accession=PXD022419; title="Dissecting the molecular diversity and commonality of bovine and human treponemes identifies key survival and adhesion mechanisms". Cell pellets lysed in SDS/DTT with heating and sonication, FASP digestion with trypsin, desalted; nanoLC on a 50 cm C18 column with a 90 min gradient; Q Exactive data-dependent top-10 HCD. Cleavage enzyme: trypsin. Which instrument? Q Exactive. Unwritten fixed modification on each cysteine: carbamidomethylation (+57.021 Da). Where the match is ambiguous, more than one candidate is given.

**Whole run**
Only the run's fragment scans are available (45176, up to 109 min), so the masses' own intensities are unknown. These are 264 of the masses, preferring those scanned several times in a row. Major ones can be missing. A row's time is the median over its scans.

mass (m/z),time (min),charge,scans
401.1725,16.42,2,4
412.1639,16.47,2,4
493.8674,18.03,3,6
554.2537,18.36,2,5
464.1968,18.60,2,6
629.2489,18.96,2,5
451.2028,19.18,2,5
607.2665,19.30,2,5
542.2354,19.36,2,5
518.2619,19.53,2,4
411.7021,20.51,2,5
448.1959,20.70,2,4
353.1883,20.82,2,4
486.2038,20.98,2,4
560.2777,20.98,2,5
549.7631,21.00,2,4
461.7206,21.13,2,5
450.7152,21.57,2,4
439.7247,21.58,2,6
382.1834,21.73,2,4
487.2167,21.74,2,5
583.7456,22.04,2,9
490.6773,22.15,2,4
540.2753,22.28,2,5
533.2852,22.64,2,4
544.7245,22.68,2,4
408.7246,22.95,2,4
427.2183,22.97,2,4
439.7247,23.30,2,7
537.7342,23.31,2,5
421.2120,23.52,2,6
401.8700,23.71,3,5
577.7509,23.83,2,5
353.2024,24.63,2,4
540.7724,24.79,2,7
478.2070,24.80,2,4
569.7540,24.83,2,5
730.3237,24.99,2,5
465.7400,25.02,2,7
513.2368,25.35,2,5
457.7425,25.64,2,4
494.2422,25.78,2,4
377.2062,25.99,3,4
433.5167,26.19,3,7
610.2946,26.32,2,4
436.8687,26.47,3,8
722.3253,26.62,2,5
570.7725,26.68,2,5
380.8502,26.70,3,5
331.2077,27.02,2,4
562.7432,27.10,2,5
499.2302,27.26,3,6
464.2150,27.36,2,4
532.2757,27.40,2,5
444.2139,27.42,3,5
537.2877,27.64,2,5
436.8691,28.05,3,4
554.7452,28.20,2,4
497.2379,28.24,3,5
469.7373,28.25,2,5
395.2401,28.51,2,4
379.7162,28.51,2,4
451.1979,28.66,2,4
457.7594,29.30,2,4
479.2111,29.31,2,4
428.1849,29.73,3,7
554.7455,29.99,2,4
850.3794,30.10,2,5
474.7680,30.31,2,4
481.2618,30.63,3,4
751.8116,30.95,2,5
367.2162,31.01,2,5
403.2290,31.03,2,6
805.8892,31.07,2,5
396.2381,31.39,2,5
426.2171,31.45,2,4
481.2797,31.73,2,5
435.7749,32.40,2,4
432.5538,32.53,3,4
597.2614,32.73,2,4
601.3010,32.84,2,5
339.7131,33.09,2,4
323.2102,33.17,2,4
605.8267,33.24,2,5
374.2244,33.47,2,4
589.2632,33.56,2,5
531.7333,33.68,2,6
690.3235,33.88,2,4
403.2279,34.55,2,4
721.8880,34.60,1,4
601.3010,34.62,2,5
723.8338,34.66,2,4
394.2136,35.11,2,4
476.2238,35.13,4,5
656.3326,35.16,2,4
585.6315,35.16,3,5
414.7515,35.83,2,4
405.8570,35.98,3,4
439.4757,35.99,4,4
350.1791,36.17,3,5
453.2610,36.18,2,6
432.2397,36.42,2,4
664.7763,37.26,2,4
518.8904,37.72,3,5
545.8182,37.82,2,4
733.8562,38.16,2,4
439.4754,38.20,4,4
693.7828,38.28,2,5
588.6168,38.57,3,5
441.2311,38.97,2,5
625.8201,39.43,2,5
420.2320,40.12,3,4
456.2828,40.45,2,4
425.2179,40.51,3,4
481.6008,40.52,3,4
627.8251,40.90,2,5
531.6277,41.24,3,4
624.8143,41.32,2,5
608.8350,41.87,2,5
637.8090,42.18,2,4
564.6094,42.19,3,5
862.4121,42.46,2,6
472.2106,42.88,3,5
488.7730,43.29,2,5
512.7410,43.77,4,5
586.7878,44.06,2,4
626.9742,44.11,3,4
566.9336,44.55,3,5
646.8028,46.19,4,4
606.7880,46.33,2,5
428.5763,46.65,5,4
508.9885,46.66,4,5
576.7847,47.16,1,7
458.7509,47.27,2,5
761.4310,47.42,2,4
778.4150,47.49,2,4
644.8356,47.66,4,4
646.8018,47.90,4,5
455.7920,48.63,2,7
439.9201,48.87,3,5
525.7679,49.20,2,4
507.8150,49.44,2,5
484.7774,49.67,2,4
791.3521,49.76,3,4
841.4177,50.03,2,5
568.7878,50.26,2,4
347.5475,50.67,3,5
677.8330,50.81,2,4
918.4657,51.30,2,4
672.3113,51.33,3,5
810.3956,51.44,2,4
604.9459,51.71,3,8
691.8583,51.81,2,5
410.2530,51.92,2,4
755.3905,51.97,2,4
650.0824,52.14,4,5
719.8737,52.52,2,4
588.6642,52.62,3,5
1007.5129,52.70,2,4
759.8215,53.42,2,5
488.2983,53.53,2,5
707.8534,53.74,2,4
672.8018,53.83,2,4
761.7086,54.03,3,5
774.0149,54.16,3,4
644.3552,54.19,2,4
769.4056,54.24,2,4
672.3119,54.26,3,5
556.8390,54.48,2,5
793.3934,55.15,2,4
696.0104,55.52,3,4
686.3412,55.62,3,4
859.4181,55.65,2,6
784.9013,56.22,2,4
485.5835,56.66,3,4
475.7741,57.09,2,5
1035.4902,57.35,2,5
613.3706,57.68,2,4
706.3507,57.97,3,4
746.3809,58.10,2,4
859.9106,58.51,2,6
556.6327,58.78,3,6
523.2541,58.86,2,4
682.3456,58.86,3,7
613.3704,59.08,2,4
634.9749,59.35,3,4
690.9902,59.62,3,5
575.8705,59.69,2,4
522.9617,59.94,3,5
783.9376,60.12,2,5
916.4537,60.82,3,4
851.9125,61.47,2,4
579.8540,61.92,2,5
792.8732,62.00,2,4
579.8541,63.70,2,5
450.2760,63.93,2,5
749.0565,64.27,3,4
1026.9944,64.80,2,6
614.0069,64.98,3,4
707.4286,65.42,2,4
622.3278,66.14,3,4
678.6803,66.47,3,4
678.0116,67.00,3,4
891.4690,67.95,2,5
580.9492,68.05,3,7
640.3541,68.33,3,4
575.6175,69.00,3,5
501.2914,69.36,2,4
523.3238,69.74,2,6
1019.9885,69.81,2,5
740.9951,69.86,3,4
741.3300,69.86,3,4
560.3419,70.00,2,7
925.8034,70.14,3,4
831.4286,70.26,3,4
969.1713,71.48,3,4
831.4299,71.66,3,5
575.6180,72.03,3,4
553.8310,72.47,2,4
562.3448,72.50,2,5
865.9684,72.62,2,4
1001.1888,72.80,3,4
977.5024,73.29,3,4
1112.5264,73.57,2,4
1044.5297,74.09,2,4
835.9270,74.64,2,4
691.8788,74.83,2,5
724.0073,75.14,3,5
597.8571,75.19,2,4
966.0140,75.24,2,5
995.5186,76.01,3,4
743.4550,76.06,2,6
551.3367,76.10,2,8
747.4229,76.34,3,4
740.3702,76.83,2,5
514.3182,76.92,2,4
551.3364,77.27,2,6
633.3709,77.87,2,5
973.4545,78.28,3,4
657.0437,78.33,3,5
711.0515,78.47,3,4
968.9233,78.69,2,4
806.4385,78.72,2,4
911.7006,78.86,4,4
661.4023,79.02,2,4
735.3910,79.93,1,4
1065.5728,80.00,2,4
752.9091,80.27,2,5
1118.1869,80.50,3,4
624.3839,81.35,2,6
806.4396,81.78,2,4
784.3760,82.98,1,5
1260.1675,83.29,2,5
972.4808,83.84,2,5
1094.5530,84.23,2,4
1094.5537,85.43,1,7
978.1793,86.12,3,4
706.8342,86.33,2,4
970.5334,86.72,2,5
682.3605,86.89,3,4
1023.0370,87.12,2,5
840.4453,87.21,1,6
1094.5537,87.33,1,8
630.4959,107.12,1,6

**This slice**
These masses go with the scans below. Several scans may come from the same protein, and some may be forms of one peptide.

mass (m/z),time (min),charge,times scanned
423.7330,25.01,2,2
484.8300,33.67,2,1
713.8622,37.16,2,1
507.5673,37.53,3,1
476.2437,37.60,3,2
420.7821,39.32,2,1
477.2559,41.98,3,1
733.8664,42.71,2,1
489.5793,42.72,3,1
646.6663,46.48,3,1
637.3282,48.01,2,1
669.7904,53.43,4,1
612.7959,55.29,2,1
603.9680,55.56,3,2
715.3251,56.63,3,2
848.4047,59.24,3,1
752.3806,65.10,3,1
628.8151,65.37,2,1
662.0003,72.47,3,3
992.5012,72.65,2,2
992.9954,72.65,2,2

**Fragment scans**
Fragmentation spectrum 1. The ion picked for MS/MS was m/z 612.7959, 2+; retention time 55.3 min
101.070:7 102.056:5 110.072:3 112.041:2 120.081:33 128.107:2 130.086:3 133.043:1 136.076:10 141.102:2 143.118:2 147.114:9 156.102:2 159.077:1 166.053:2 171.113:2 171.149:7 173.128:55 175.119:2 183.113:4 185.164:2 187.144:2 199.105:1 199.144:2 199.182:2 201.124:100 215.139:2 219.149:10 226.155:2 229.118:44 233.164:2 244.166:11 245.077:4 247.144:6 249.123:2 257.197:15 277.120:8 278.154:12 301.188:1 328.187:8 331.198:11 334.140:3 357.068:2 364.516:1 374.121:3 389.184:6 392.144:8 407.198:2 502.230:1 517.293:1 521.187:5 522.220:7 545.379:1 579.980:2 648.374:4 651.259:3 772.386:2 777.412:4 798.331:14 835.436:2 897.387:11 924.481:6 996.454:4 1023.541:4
Hits:
  DLVVFEDEMK | 99%
From: Ferredoxin-NADP(+) reductase subunit alpha (TPE_1107, S5ZZD5, Treponema pedis)
Peak identities: 201.124 a2 | 229.118 b2 | 120.081 immonium F | 798.331 y6 | 278.154 y2 | 897.387 y7 | 219.149 internal VF-CO | 147.114 y1 | 277.120 internal FE | 328.187 b3 | 392.144 internal FED | 522.220 y4 | 171.149 internal VV-CO | 389.184 y3-H2O | 247.144 internal VF | 521.187 internal FEDE | 102.056 immonium E | 245.077 internal ED | 996.454 y8 | 374.121 internal EDE | 130.086 y1-NH3 | 651.259 y5 | 249.123 internal FE-CO | 407.198 y3 | 199.144 internal VV

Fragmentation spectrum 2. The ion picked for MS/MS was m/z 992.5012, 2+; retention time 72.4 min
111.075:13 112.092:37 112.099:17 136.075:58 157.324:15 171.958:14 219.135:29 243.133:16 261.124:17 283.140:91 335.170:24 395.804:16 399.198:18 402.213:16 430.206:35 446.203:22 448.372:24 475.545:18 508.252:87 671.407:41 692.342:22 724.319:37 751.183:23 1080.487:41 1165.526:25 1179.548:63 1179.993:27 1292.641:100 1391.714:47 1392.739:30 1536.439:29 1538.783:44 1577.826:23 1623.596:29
Hits:
  YPGQFVIVQIDTDFGER | 99%
From: Ferredoxin-NADP(+) reductase subunit alpha (TPE_1107, S5ZZD5, Treponema pedis)
Peak identities: 1292.641 y11 | 283.140 internal PGQ | 508.252 y4 | 1179.548 y10 | 136.075 immonium Y | 1391.714 y12 | 1538.783 y13 | 1080.487 y9 | 724.319 y6 | 430.206 internal PGQF | 446.203 b4 | 692.342 b6 | 261.124 b2

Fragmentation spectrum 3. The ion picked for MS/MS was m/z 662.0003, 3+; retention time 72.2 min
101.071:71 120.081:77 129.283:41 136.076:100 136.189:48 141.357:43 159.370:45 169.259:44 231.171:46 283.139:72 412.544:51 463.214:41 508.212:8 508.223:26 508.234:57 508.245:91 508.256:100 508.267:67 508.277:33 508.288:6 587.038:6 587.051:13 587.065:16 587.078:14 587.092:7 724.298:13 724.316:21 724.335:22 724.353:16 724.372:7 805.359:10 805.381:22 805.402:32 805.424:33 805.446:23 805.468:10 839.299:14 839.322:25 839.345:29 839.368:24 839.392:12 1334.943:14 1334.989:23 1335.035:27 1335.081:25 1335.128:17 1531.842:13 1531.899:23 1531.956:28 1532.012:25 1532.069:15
Hits:
  YPGQFVIVQIDTDFGER | 90%
From: Ferredoxin-NADP(+) reductase subunit alpha (TPE_1107, S5ZZD5, Treponema pedis)
Peak identities: 136.076 immonium Y | 508.256 y4 | 120.081 immonium F | 283.139 internal PGQ | 101.071 immonium Q | 805.424 b7 | 839.345 y7 | 724.335 y6

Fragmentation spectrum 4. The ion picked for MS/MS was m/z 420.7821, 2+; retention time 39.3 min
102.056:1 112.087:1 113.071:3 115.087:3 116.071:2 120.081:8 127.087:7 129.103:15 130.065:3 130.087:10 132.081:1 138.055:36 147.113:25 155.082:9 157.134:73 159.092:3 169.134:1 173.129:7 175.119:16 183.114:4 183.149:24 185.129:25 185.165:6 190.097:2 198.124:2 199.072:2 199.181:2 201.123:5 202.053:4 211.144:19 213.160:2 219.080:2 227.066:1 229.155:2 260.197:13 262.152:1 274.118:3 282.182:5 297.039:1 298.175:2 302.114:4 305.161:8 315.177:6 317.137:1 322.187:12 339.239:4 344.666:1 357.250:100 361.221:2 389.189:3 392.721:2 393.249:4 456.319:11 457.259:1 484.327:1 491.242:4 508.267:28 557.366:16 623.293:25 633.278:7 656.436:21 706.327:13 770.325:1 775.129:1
Hits:
  ALVTVPLK | 99%
From: Ferredoxin-NADP(+) reductase subunit alpha (TPE_1107, S5ZZD5, Treponema pedis)
Peak identities: 357.250 y3 | 157.134 a2 | 185.129 b2 | 147.113 y1 | 183.149 internal PL-CO | 656.436 y6 | 211.144 internal PL | 557.366 y5 | 129.103 y1-H2O | 260.197 y2 | 456.319 y4 | 130.087 y1-NH3 | 173.129 internal VT-CO | 185.165 internal LV-CO | 201.123 internal VT | 183.114 internal VT-H2O | 339.239 y3-H2O | 213.160 internal LV | 298.175 internal TVP

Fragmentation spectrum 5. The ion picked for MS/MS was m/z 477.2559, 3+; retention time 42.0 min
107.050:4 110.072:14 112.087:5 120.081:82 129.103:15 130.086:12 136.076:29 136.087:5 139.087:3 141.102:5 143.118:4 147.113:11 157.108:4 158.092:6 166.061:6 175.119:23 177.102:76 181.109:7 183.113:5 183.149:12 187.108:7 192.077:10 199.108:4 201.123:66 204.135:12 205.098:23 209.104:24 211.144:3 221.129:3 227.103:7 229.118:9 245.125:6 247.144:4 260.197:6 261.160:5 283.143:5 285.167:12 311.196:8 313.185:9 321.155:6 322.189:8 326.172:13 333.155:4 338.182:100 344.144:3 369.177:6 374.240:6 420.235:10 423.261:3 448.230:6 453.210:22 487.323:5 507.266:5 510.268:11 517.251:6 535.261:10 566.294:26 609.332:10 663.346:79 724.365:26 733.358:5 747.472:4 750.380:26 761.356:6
Hits:
  RQYSPEVFYLK | 99%
From: Ferredoxin-NADP(+) reductase subunit alpha (TPE_1107, S5ZZD5, Treponema pedis)
Peak identities: 120.081 immonium F | 136.076 immonium Y | 129.103 y1-H2O | 326.172 internal PEV | 130.086 y1-NH3 | 285.167 b2 | 147.113 y1 | 420.235 a3 | 535.261 b4 | 448.230 b3 | 260.197 y2 | 761.356 b6 | 517.251 b4-H2O | 112.087 immonium R-NH3 | 733.358 a6 | 507.266 a4 | 423.261 y3
Apparently also in the isolation window: GFSPLDYR, 2+, precursor 477.74. Ions: 175.119 y1 | 205.098 b2 | 338.182 y2 | 453.210 y3 | 566.294 y4 | 663.346 y5 | 750.380 y6

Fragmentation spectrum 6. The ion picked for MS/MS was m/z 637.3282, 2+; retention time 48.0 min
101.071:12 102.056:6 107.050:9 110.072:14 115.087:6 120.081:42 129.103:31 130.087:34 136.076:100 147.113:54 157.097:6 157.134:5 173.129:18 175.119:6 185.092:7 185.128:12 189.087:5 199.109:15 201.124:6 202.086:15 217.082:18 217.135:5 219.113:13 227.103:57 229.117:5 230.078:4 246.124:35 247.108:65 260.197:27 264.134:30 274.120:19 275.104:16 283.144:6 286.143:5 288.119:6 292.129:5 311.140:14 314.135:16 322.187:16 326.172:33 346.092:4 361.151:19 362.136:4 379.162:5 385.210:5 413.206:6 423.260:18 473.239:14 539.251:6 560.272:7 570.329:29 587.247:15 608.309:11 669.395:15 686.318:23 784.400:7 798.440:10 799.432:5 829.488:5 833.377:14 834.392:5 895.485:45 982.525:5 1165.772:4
Relative to scan 5, the neutral mass is about 156.10 Da lighter. Shared peaks include scan 5's y1, y2 and y3. Moved by the same mass: that scan's b3 to 292.129 (b2 here), b4 to 379.162 (b3 here).
Hits:
  QYSPEVFYLK | 99%
From: Ferredoxin-NADP(+) reductase subunit alpha (TPE_1107, S5ZZD5, Treponema pedis)
Peak identities: 136.076 immonium Y | 227.103 internal PE | 147.113 y1 | 895.485 y7 | 120.081 immonium F | 130.087 y1-NH3 | 326.172 internal PEV | 129.103 y1-H2O | 264.134 a2 | 570.329 y4 | 260.197 y2 | 686.318 b6-H2O | 274.120 b2-H2O | 361.151 b3-H2O | 423.260 y3 | 314.135 internal SPE | 275.104 b2-NH3 | 199.109 internal PE-CO | 669.395 y5 | 587.247 b5-H2O | 833.377 b7-H2O | 473.239 internal PEVF | 311.140 internal FY | 101.071 a1 | 798.440 y6 | 185.092 internal SP | 413.206 internal SPEV | 283.144 internal FY-CO | 201.124 internal EV-CO | 539.251 internal EVFY | 157.097 internal SP-CO | 102.056 immonium E | 229.117 internal EV | 379.162 b3 | 982.525 y8 | 292.129 b2 | 362.136 b3-NH3

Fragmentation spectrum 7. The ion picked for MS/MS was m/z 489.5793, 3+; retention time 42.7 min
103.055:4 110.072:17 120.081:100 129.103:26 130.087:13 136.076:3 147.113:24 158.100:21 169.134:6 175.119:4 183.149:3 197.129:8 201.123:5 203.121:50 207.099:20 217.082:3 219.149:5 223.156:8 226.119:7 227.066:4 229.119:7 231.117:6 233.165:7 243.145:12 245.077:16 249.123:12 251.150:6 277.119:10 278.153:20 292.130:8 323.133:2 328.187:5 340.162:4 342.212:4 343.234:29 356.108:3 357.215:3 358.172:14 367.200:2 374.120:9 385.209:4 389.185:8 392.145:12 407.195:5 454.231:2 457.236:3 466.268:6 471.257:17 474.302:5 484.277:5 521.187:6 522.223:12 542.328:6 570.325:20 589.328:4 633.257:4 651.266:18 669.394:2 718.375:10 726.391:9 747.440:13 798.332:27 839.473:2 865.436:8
Against scan 1, this peptide measures about 242.14 Da heavier. The peaks in common include scan 1's y1, y2, y3, y4, y5 and y6. Moved by the same mass: that scan's b2 to 471.257 (b4 here), b3 to 570.325 (b5 here).
Hits:
  NKDLVVFEDEMK | 99%
From: Ferredoxin-NADP(+) reductase subunit alpha (TPE_1107, S5ZZD5, Treponema pedis)
Peak identities: 120.081 immonium F | 798.332 y6 | 129.103 y1-H2O | 147.113 y1 | 278.153 y2 | 570.325 b5 | 651.266 y5 | 471.257 b4 | 245.077 internal ED | 358.172 b3 | 130.087 y1-NH3 | 522.223 y4 | 243.145 b2 | 249.123 internal FE-CO | 392.145 internal FED | 277.119 internal FE | 374.120 internal EDE | 389.185 y3-H2O | 229.119 internal DL | 226.119 b2-NH3 | 542.328 a5 | 521.187 internal FEDE | 328.187 internal DLV | 407.195 y3 | 201.123 internal DL-CO | 633.257 y5-H2O | 340.162 b3-H2O | 227.066 internal ED-H2O | 356.108 internal EDE-H2O | 217.082 internal ED-CO | 357.215 internal KDL | 669.394 b6 | 454.231 b4-NH3

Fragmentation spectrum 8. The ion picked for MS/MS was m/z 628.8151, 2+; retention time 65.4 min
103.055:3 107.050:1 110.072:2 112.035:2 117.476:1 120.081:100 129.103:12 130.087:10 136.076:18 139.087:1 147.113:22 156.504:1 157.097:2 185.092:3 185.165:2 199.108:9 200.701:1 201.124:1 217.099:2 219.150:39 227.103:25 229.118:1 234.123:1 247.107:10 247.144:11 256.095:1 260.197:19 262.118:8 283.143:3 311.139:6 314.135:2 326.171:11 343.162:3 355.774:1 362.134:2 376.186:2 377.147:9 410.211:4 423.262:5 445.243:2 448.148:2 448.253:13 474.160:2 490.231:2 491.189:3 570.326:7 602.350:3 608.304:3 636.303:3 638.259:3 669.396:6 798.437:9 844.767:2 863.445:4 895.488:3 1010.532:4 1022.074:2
Relative to scan 6, this peptide measures about 17.03 Da lighter. The peaks in common include scan 6's y1, y2, y3, y4, y5, y6 and y7. Moved by the same mass: scan 6's b3 to 362.134.
Hits:
  (pyro)-QYSPEVFYLK | 99%
From: Ferredoxin-NADP(+) reductase subunit alpha (TPE_1107, S5ZZD5, Treponema pedis)
Peak identities: 120.081 immonium F | 219.150 internal VF-CO | 227.103 internal PE | 147.113 y1 | 260.197 y2 | 136.076 immonium Y | 448.253 y7++ | 129.103 y1-H2O | 247.144 internal VF | 326.171 internal PEV | 130.087 y1-NH3 | 247.107 a2 | 199.108 internal PE-CO | 798.437 y6 | 570.326 y4 | 311.139 internal FY | 669.396 y5 | 423.262 y3 | 283.143 internal FY-CO | 636.303 internal PEVFY | 895.488 y7 | 185.092 internal SP | 362.134 b3 | 157.097 internal SP-CO | 376.186 internal EVF | 314.135 internal SPE | 201.124 internal EV-CO | 229.118 internal EV

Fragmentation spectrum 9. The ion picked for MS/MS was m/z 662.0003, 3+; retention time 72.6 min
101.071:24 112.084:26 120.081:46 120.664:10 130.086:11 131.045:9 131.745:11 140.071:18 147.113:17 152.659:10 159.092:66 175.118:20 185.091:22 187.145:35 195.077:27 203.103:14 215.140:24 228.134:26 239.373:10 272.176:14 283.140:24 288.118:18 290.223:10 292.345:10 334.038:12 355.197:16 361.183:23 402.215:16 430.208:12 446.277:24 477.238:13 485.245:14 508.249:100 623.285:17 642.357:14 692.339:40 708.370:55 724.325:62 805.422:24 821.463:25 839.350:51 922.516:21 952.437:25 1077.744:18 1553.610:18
The same precursor as scan 3 and at about the same time. The peaks in common include that scan's b7, y4, y6 and y7.
Hits:
  YPGQFVIVQIDTDFGER | 99%
From: Ferredoxin-NADP(+) reductase subunit alpha (TPE_1107, S5ZZD5, Treponema pedis)
Peak identities: 508.249 y4 | 724.325 y6 | 839.350 y7 | 120.081 immonium F | 692.339 b6 | 952.437 y8 | 283.140 internal PGQ | 805.422 b7 | 101.071 immonium Q | 361.183 y3 | 175.118 y1 | 623.285 y5 | 642.357 internal PGQFVI | 430.208 internal PGQF

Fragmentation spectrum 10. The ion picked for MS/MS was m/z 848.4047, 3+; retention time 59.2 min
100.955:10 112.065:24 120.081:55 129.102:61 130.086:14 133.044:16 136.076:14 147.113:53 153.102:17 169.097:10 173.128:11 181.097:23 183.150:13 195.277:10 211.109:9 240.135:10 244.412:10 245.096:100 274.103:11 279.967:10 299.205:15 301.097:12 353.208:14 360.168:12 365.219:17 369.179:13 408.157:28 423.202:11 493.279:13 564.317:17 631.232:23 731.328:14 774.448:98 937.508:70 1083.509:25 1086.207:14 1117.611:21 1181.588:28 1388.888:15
Hits:
  CGTVACVCGGIGVAPM(ox)YPIAQAFK | 90%
From: Ferredoxin-NADP(+) reductase subunit alpha (TPE_1107, S5ZZD5, Treponema pedis)
Peak identities: 245.096 internal PM(ox) | 774.448 y7 | 937.508 y8 | 129.102 y1-H2O | 120.081 immonium F | 147.113 y1 | 1181.588 y10 | 408.157 internal PM(ox)Y | 631.232 b6-H2O | 1117.611 y10-CH4SO | 365.219 y3 | 564.317 y5 | 133.044 a1 | 136.076 immonium Y | 130.086 y1-NH3 | 493.279 y4 | 301.097 b3-H2O | 169.097 internal AP

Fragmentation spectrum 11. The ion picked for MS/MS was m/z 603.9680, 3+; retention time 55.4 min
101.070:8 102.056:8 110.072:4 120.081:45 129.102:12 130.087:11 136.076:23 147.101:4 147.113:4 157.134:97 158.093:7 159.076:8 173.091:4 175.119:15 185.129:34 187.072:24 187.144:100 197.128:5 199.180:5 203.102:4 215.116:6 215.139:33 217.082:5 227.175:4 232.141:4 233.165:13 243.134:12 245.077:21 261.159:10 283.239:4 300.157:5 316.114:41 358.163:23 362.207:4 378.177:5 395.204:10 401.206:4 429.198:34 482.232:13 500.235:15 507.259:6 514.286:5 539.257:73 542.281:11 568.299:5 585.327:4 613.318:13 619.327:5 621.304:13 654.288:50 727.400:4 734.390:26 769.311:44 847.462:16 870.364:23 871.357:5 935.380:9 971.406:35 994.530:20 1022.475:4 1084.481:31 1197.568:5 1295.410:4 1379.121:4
Hits:
  AIADELIITTDDGSYGR | 99%
From: Ferredoxin-NADP(+) reductase subunit alpha (TPE_1107, S5ZZD5, Treponema pedis)
Peak identities: 157.134 a2 | 539.257 y5 | 654.288 y6 | 769.311 y7 | 316.114 internal ADE | 971.406 y9 | 429.198 internal IADE | 185.129 b2 | 1084.481 y10 | 187.072 internal AD | 136.076 immonium Y | 358.163 internal DEL | 870.364 y8 | 245.077 internal DE | 500.235 b5 | 175.119 y1 | 613.318 b6 | 482.232 y4 | 243.134 internal EL | 395.204 y3 | 102.056 immonium E | 159.076 internal AD-CO | 158.093 y1-NH3 | 215.116 y2-NH3 | 199.180 internal LI-CO | 217.082 internal TD | 378.177 y3-NH3 | 1197.568 y11 | 300.157 internal IAD | 203.102 internal TT | 227.175 internal LI | 232.141 y2 | 585.327 a6
Apparently also in the isolation window: TLFLLNMQTK, 2+, precursor 604.84. Ions: 147.113 y1 | 215.139 b2 | 362.207 b3 | 507.259 y4 | 621.304 y5 | 734.390 y6

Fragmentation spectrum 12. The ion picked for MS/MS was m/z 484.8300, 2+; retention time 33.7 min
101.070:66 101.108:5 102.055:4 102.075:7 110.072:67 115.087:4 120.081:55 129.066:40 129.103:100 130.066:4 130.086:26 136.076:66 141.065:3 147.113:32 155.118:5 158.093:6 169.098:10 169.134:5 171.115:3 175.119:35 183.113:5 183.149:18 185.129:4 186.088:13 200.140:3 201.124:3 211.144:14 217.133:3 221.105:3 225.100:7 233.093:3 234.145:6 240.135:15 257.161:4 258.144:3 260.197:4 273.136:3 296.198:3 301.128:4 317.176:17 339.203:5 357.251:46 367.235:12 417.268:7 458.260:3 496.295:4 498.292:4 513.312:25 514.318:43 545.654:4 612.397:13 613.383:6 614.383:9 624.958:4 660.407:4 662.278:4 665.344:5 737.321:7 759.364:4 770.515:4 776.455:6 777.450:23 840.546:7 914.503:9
Compared with scan 4, this peptide measures about 128.10 Da heavier. The peaks in common include that scan's y1, y2 and y3.
Hits:
  KALVTVPLK | 65%
From: Ferredoxin-NADP(+) reductase subunit alpha (TPE_1107, S5ZZD5, Treponema pedis), if the peptide is right
Peak identities: 129.103 y1-H2O | 357.251 y3 | 147.113 y1 | 130.086 y1-NH3 | 840.546 y8 | 101.108 a1 | 183.113 b2-NH3 | 260.197 y2 | 200.140 b2 | 296.198 b3-NH3

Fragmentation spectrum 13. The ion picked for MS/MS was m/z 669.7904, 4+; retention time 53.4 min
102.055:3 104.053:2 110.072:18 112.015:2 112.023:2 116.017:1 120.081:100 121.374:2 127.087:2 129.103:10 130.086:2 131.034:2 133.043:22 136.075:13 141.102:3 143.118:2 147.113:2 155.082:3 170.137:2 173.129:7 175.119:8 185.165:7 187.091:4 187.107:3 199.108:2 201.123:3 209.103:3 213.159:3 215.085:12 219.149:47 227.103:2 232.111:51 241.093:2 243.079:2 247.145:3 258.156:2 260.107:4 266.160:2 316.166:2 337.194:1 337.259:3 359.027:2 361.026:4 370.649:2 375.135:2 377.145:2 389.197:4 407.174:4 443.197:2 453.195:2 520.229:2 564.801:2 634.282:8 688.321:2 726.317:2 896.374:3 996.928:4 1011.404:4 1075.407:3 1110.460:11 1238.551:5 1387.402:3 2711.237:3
Hits:
  FVCVDGPEFDAHKVDFDNMMM(ox)R | 20%
  FVCVDGPEFDAHKVDFDNMM(ox)MR | 20%
The fragments leave the site open.
From: Ferredoxin-NADP(+) reductase subunit alpha (TPE_1107, S5ZZD5, Treponema pedis), if the peptide is right
Peak identities for the leading candidate: 120.081 immonium F | 232.111 internal VC-CO | 219.149 a2 | 133.043 immonium C(cam) | 110.072 immonium H | 634.282 y5-CH4SO | 175.119 y1 | 389.197 y3-CH4SO | 1011.404 y8-CH4SO | 260.107 internal VC | 407.174 b3 | 102.055 immonium E | 209.103 internal AH | 247.145 b2 | 155.082 internal GP | 896.374 y7-CH4SO | 1075.407 y8 | 453.195 y3 | 266.160 internal HK | 127.087 internal GP-CO | 375.135 internal CVD | 258.156 y2-CH4SO | 227.103 y3++ | 104.053 immonium M | 377.145 internal FDN

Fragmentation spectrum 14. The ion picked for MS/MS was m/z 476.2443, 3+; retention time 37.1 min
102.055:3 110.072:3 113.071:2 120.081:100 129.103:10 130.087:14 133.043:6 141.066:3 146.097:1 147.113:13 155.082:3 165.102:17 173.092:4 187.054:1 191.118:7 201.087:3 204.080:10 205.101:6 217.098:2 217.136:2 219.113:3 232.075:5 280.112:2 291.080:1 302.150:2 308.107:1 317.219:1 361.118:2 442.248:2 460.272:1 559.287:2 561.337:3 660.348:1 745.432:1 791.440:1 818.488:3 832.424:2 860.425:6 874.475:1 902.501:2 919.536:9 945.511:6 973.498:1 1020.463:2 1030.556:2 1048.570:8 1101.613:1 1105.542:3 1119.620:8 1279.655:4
Hits:
  FCAETTRPFGIK | 99%
From: Ferredoxin-NADP(+) reductase subunit alpha (TPE_1107, S5ZZD5, Treponema pedis)
Peak identities: 120.081 immonium F | 130.087 y1-NH3 | 147.113 y1 | 129.103 y1-H2O | 204.080 internal CA-CO | 919.536 y8 | 1048.570 y9 | 1119.620 y10 | 133.043 immonium C(cam) | 232.075 internal CA | 1279.655 y11 | 173.092 internal AE-CO | 561.337 y5 | 102.055 immonium E | 201.087 internal AE | 818.488 y7 | 302.150 internal PFG | 361.118 internal CAE | 902.501 y8-NH3 | 280.112 a2 | 317.219 y3 | 308.107 b2 | 1101.613 y10-H2O | 460.272 y8++

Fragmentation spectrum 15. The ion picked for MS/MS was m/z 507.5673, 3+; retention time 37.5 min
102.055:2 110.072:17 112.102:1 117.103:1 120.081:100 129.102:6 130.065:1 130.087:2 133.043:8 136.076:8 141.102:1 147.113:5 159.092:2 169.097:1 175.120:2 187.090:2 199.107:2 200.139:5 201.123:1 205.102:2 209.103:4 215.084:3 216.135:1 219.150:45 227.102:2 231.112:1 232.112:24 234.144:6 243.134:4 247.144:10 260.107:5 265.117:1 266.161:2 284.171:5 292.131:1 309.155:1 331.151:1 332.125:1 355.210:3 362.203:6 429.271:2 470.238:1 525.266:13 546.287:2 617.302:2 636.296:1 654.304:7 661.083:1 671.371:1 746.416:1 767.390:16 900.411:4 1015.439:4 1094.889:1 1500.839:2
Hits:
  FVCVDGPEFDAHK | 99%
From: Ferredoxin-NADP(+) reductase subunit alpha (TPE_1107, S5ZZD5, Treponema pedis)
Peak identities: 120.081 immonium F | 219.150 a2 | 232.112 internal VC-CO | 110.072 immonium H | 247.144 b2 | 133.043 immonium C(cam) | 129.102 y1-H2O | 260.107 internal VC | 284.171 y2 | 147.113 y1 | 900.411 y8 | 1015.439 y9 | 209.103 internal AH | 355.210 y3 | 266.161 y2-H2O | 617.302 y5 | 130.087 y1-NH3 | 102.055 immonium E | 199.107 internal PE-CO | 227.102 internal PE | 470.238 y4 | 309.155 y5++

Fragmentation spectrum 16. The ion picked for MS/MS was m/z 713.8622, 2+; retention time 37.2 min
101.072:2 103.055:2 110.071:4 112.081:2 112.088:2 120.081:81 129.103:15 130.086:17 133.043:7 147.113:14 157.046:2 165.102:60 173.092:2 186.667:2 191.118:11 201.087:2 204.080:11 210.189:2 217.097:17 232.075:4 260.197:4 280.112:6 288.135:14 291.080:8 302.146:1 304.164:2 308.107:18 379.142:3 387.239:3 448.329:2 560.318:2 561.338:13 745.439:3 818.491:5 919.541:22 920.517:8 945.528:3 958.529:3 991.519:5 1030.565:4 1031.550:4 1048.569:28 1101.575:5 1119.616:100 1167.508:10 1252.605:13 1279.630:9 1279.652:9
The same neutral mass as scan 14, at another charge and at about the same time. Shared peaks include that scan's b2, y1, y5, y7, y8, y9, y10 and y11.
Hits:
  FCAETTRPFGIK | 99%
From: Ferredoxin-NADP(+) reductase subunit alpha (TPE_1107, S5ZZD5, Treponema pedis)
Peak identities: 1119.616 y10 | 120.081 immonium F | 1048.569 y9 | 919.541 y8 | 308.107 b2 | 130.086 y1-NH3 | 129.103 y1-H2O | 147.113 y1 | 561.338 y5 | 204.080 internal CA-CO | 1167.508 b10 | 1279.652 y11 | 133.043 immonium C(cam) | 280.112 a2 | 818.491 y7 | 260.197 y2 | 232.075 internal CA | 1031.550 y9-NH3 | 1030.565 y9-H2O | 379.142 b3 | 201.087 internal AE | 112.088 immonium R-NH3 | 560.318 y10++ | 173.092 internal AE-CO

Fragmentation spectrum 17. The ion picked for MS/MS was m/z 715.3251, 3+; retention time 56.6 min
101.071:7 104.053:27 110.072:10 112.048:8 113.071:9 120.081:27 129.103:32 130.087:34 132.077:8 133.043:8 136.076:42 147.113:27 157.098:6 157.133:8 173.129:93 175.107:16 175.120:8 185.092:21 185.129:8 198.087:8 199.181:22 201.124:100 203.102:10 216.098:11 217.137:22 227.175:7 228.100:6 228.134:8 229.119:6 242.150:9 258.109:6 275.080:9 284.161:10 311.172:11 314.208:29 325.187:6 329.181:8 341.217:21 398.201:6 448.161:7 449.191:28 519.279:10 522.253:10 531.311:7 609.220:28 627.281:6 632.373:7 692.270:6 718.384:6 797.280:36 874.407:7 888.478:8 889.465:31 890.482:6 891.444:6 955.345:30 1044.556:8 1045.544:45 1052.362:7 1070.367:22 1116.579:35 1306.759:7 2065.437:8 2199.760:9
Hits:
  TTVSLNTIMIDGTGMCGGCR | 90%
From: Ferredoxin-NADP(+) reductase subunit alpha (TPE_1107, S5ZZD5, Treponema pedis)
Peak identities: 797.280 y7 | 955.345 y9 | 449.191 y4 | 609.220 y5 | 104.053 immonium M | 1070.367 y10 | 185.092 b2-H2O | 175.107 a2 | 216.098 internal GTG | 311.172 internal LNT-H2O | 203.102 b2 | 284.161 b3-H2O | 275.080 internal CGG | 133.043 immonium C(cam) | 198.087 internal GTG-H2O | 329.181 internal LNT | 175.120 y1 | 1052.362 y10-H2O

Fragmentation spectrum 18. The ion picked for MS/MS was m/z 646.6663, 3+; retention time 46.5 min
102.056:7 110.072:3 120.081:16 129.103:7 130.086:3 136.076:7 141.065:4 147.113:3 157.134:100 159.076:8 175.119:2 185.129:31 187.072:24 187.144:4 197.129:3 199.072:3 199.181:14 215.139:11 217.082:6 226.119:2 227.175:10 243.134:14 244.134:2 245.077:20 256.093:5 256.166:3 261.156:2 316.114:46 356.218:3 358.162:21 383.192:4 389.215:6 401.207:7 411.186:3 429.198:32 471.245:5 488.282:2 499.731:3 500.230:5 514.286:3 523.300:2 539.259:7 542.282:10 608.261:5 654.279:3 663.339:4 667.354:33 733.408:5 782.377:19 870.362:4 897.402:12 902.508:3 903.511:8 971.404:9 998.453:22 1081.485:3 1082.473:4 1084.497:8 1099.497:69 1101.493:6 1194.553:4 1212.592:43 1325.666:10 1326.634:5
Compared with scan 11, the neutral mass is about 128.09 Da heavier. Recurring here: scan 11's b2 and b5. Moved by the same mass: that scan's y3 to 523.300 (y4 here), y5 to 667.354 (y6 here), y6 to 782.377 (y7 here), y7 to 897.402 (y8 here), y8 to 998.453 (y9 here).
Hits:
  AIADELIITTDDGSYGRK | 99%
From: Ferredoxin-NADP(+) reductase subunit alpha (TPE_1107, S5ZZD5, Treponema pedis)
Peak identities: 157.134 a2 | 1099.497 y10 | 316.114 internal ADE | 1212.592 y11 | 667.354 y6 | 429.198 internal IADE | 185.129 b2 | 187.072 internal AD | 998.453 y9 | 358.162 internal DEL | 245.077 internal DE | 782.377 y7 | 199.181 internal LI-CO | 243.134 internal EL | 897.402 y8 | 215.139 internal IT | 227.175 internal LI | 1325.666 y12 | 159.076 internal AD-CO | 129.103 y1-H2O | 136.076 immonium Y | 102.056 immonium E | 217.082 internal TD | 500.230 b5 | 471.245 internal DELI | 663.339 y12++ | 1082.473 y10-NH3 | 187.144 internal IT-CO | 1081.485 y10-H2O | 130.086 y1-NH3 | 197.129 internal IT-H2O | 356.218 internal ELI | 256.166 b3 | 199.072 internal TD-H2O | 147.113 y1 | 499.731 y9++ | 523.300 y4

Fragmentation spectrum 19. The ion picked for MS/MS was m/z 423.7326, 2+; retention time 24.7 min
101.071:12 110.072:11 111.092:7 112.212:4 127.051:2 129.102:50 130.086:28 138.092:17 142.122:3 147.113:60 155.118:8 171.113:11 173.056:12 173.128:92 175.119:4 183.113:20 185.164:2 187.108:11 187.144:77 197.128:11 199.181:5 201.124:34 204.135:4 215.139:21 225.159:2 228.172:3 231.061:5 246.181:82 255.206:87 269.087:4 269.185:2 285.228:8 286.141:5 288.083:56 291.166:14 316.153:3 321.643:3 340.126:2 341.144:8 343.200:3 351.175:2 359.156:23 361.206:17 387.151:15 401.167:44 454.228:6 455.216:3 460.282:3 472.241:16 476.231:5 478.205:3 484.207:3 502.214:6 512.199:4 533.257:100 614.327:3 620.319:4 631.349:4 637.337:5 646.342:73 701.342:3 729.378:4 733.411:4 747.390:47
Hits:
  VTIGDDVK | 99%
From: Ferredoxin-NADP(+) reductase subunit alpha (TPE_1107, S5ZZD5, Treponema pedis)
Peak identities: 533.257 y5 | 173.128 a2 | 246.181 y2 | 187.144 internal TI-CO | 646.342 y6 | 147.113 y1 | 288.083 internal GDD | 129.102 y1-H2O | 747.390 y7 | 401.167 internal IGDD | 201.124 b2 | 130.086 y1-NH3 | 215.139 internal TI | 183.113 b2-H2O | 361.206 y3 | 387.151 internal GDDV | 173.056 internal GD | 197.128 internal TI-H2O | 171.113 internal IG | 286.141 internal IGD | 476.231 y4 | 231.061 internal DD | 729.378 y7-H2O | 228.172 y2-H2O | 343.200 y3-H2O

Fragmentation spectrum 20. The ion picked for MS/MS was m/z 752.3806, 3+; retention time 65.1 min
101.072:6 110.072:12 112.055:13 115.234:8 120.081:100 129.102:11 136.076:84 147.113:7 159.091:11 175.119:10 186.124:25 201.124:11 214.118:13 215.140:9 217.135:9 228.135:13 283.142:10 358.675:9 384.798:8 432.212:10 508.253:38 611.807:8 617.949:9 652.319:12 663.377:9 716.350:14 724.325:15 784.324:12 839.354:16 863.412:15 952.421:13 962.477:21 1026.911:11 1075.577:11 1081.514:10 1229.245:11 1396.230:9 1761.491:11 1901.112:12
Hits:
  NRYPGQFVIVQIDTDFGER isolated at M+1 | 98%
From: Ferredoxin-NADP(+) reductase subunit alpha (TPE_1107, S5ZZD5, Treponema pedis)
Peak identities: 120.081 immonium F | 136.076 immonium Y | 508.253 y4 | 962.477 b8 | 839.354 y7 | 863.412 b7 | 724.325 y6 | 716.350 b6 | 952.421 y8 | 228.135 internal VQ | 1075.577 b9 | 283.142 internal PGQ | 175.119 y1 | 432.212 b7++ | 358.675 b6++ | 101.072 immonium Q

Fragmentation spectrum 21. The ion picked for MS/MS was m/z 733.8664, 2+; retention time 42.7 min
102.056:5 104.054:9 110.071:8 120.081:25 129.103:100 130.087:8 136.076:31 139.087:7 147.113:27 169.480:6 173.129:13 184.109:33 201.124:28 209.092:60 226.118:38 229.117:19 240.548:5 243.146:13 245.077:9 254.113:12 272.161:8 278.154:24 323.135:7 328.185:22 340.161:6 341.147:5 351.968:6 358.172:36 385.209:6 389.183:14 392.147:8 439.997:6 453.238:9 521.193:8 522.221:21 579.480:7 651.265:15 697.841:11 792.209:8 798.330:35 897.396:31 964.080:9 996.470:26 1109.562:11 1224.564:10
The same neutral mass as scan 7, at another charge and at about the same time. Recurring here: that scan's b2, b3, y1, y2, y4, y5 and y6.
Hits:
  NKDLVVFEDEMK | 99%
From: Ferredoxin-NADP(+) reductase subunit alpha (TPE_1107, S5ZZD5, Treponema pedis)
Peak identities: 129.103 y1-H2O | 226.118 b2-NH3 | 358.172 b3 | 798.330 y6 | 897.396 y7 | 201.124 internal DL-CO | 147.113 y1 | 996.470 y8 | 120.081 immonium F | 278.154 y2 | 328.185 internal DLV | 522.221 y4 | 229.117 internal DL | 651.265 y5 | 389.183 y3-H2O | 243.146 b2 | 1109.562 y9 | 1224.564 y10 | 104.054 immonium M | 245.077 internal ED | 453.238 b4-H2O | 392.147 internal FED | 130.087 y1-NH3 | 340.161 b3-H2O | 341.147 b3-NH3 | 102.056 immonium E

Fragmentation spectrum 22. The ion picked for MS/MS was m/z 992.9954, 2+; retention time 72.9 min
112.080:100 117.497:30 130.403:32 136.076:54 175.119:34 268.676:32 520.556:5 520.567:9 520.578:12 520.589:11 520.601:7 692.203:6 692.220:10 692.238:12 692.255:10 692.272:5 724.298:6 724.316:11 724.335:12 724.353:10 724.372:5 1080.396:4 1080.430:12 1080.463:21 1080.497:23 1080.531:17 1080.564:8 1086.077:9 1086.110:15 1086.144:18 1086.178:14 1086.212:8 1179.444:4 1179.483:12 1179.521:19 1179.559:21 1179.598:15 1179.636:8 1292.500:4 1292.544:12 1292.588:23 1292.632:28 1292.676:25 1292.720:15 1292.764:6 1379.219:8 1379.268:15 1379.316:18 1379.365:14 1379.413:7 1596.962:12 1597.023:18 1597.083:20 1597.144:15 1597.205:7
Hits:
  YPGQFVIVQIDTDFGER isolated at M+1 | 80%
From: Ferredoxin-NADP(+) reductase subunit alpha (TPE_1107, S5ZZD5, Treponema pedis), if the peptide is right
Peak identities: 136.076 immonium Y | 175.119 y1 | 1292.632 y11 | 1080.497 y9 | 1179.559 y10 | 724.335 y6

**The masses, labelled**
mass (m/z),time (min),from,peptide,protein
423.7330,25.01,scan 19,VTIGDDVK,Ferredoxin-NADP(+) reductase subunit alpha (S5ZZD5)
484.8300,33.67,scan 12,KALVTVPLK (uncertain),"Ferredoxin-NADP(+) reductase subunit alpha (S5ZZD5), if the peptide is right"
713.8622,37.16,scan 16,FCAETTRPFGIK,Ferredoxin-NADP(+) reductase subunit alpha (S5ZZD5)
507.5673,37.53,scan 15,FVCVDGPEFDAHK,Ferredoxin-NADP(+) reductase subunit alpha (S5ZZD5)
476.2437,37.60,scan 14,FCAETTRPFGIK,Ferredoxin-NADP(+) reductase subunit alpha (S5ZZD5)
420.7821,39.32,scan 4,ALVTVPLK,Ferredoxin-NADP(+) reductase subunit alpha (S5ZZD5)
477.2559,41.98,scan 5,RQYSPEVFYLK,Ferredoxin-NADP(+) reductase subunit alpha (S5ZZD5)
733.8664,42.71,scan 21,NKDLVVFEDEMK,Ferredoxin-NADP(+) reductase subunit alpha (S5ZZD5)
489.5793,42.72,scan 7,NKDLVVFEDEMK,Ferredoxin-NADP(+) reductase subunit alpha (S5ZZD5)
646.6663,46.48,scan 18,AIADELIITTDDGSYGRK,Ferredoxin-NADP(+) reductase subunit alpha (S5ZZD5)
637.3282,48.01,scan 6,QYSPEVFYLK,Ferredoxin-NADP(+) reductase subunit alpha (S5ZZD5)
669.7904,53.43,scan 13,FVCVDGPEFDAHKVDFDNMMM(ox)R (only a guess),"Ferredoxin-NADP(+) reductase subunit alpha (S5ZZD5), if the peptide is right"
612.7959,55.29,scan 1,DLVVFEDEMK,Ferredoxin-NADP(+) reductase subunit alpha (S5ZZD5)
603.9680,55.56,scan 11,AIADELIITTDDGSYGR,Ferredoxin-NADP(+) reductase subunit alpha (S5ZZD5)
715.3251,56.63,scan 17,TTVSLNTIMIDGTGMCGGCR,Ferredoxin-NADP(+) reductase subunit alpha (S5ZZD5)
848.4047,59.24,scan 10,CGTVACVCGGIGVAPM(ox)YPIAQAFK,Ferredoxin-NADP(+) reductase subunit alpha (S5ZZD5)
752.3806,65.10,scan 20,NRYPGQFVIVQIDTDFGER isolated at M+1,Ferredoxin-NADP(+) reductase subunit alpha (S5ZZD5)
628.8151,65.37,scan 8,(pyro)-QYSPEVFYLK,Ferredoxin-NADP(+) reductase subunit alpha (S5ZZD5)
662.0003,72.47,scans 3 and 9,YPGQFVIVQIDTDFGER,Ferredoxin-NADP(+) reductase subunit alpha (S5ZZD5)
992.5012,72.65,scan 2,YPGQFVIVQIDTDFGER,Ferredoxin-NADP(+) reductase subunit alpha (S5ZZD5)
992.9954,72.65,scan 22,YPGQFVIVQIDTDFGER isolated at M+1 (uncertain),"Ferredoxin-NADP(+) reductase subunit alpha (S5ZZD5), if the peptide is right"

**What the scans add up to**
- Scans 1, 2, 3, 4, 5, 6, 7, 8, 9, 10, 11, 14, 15, 16, 17, 18, 19, 20 and 21: 14 peptides of Ferredoxin-NADP(+) reductase subunit alpha (TPE_1107, S5ZZD5, Treponema pedis). These scans cover residues 8-18, 27-45, 99-122, 136-173 and 196-248 of its 278 residues. Scans 12, 13 and 22 may belong here too.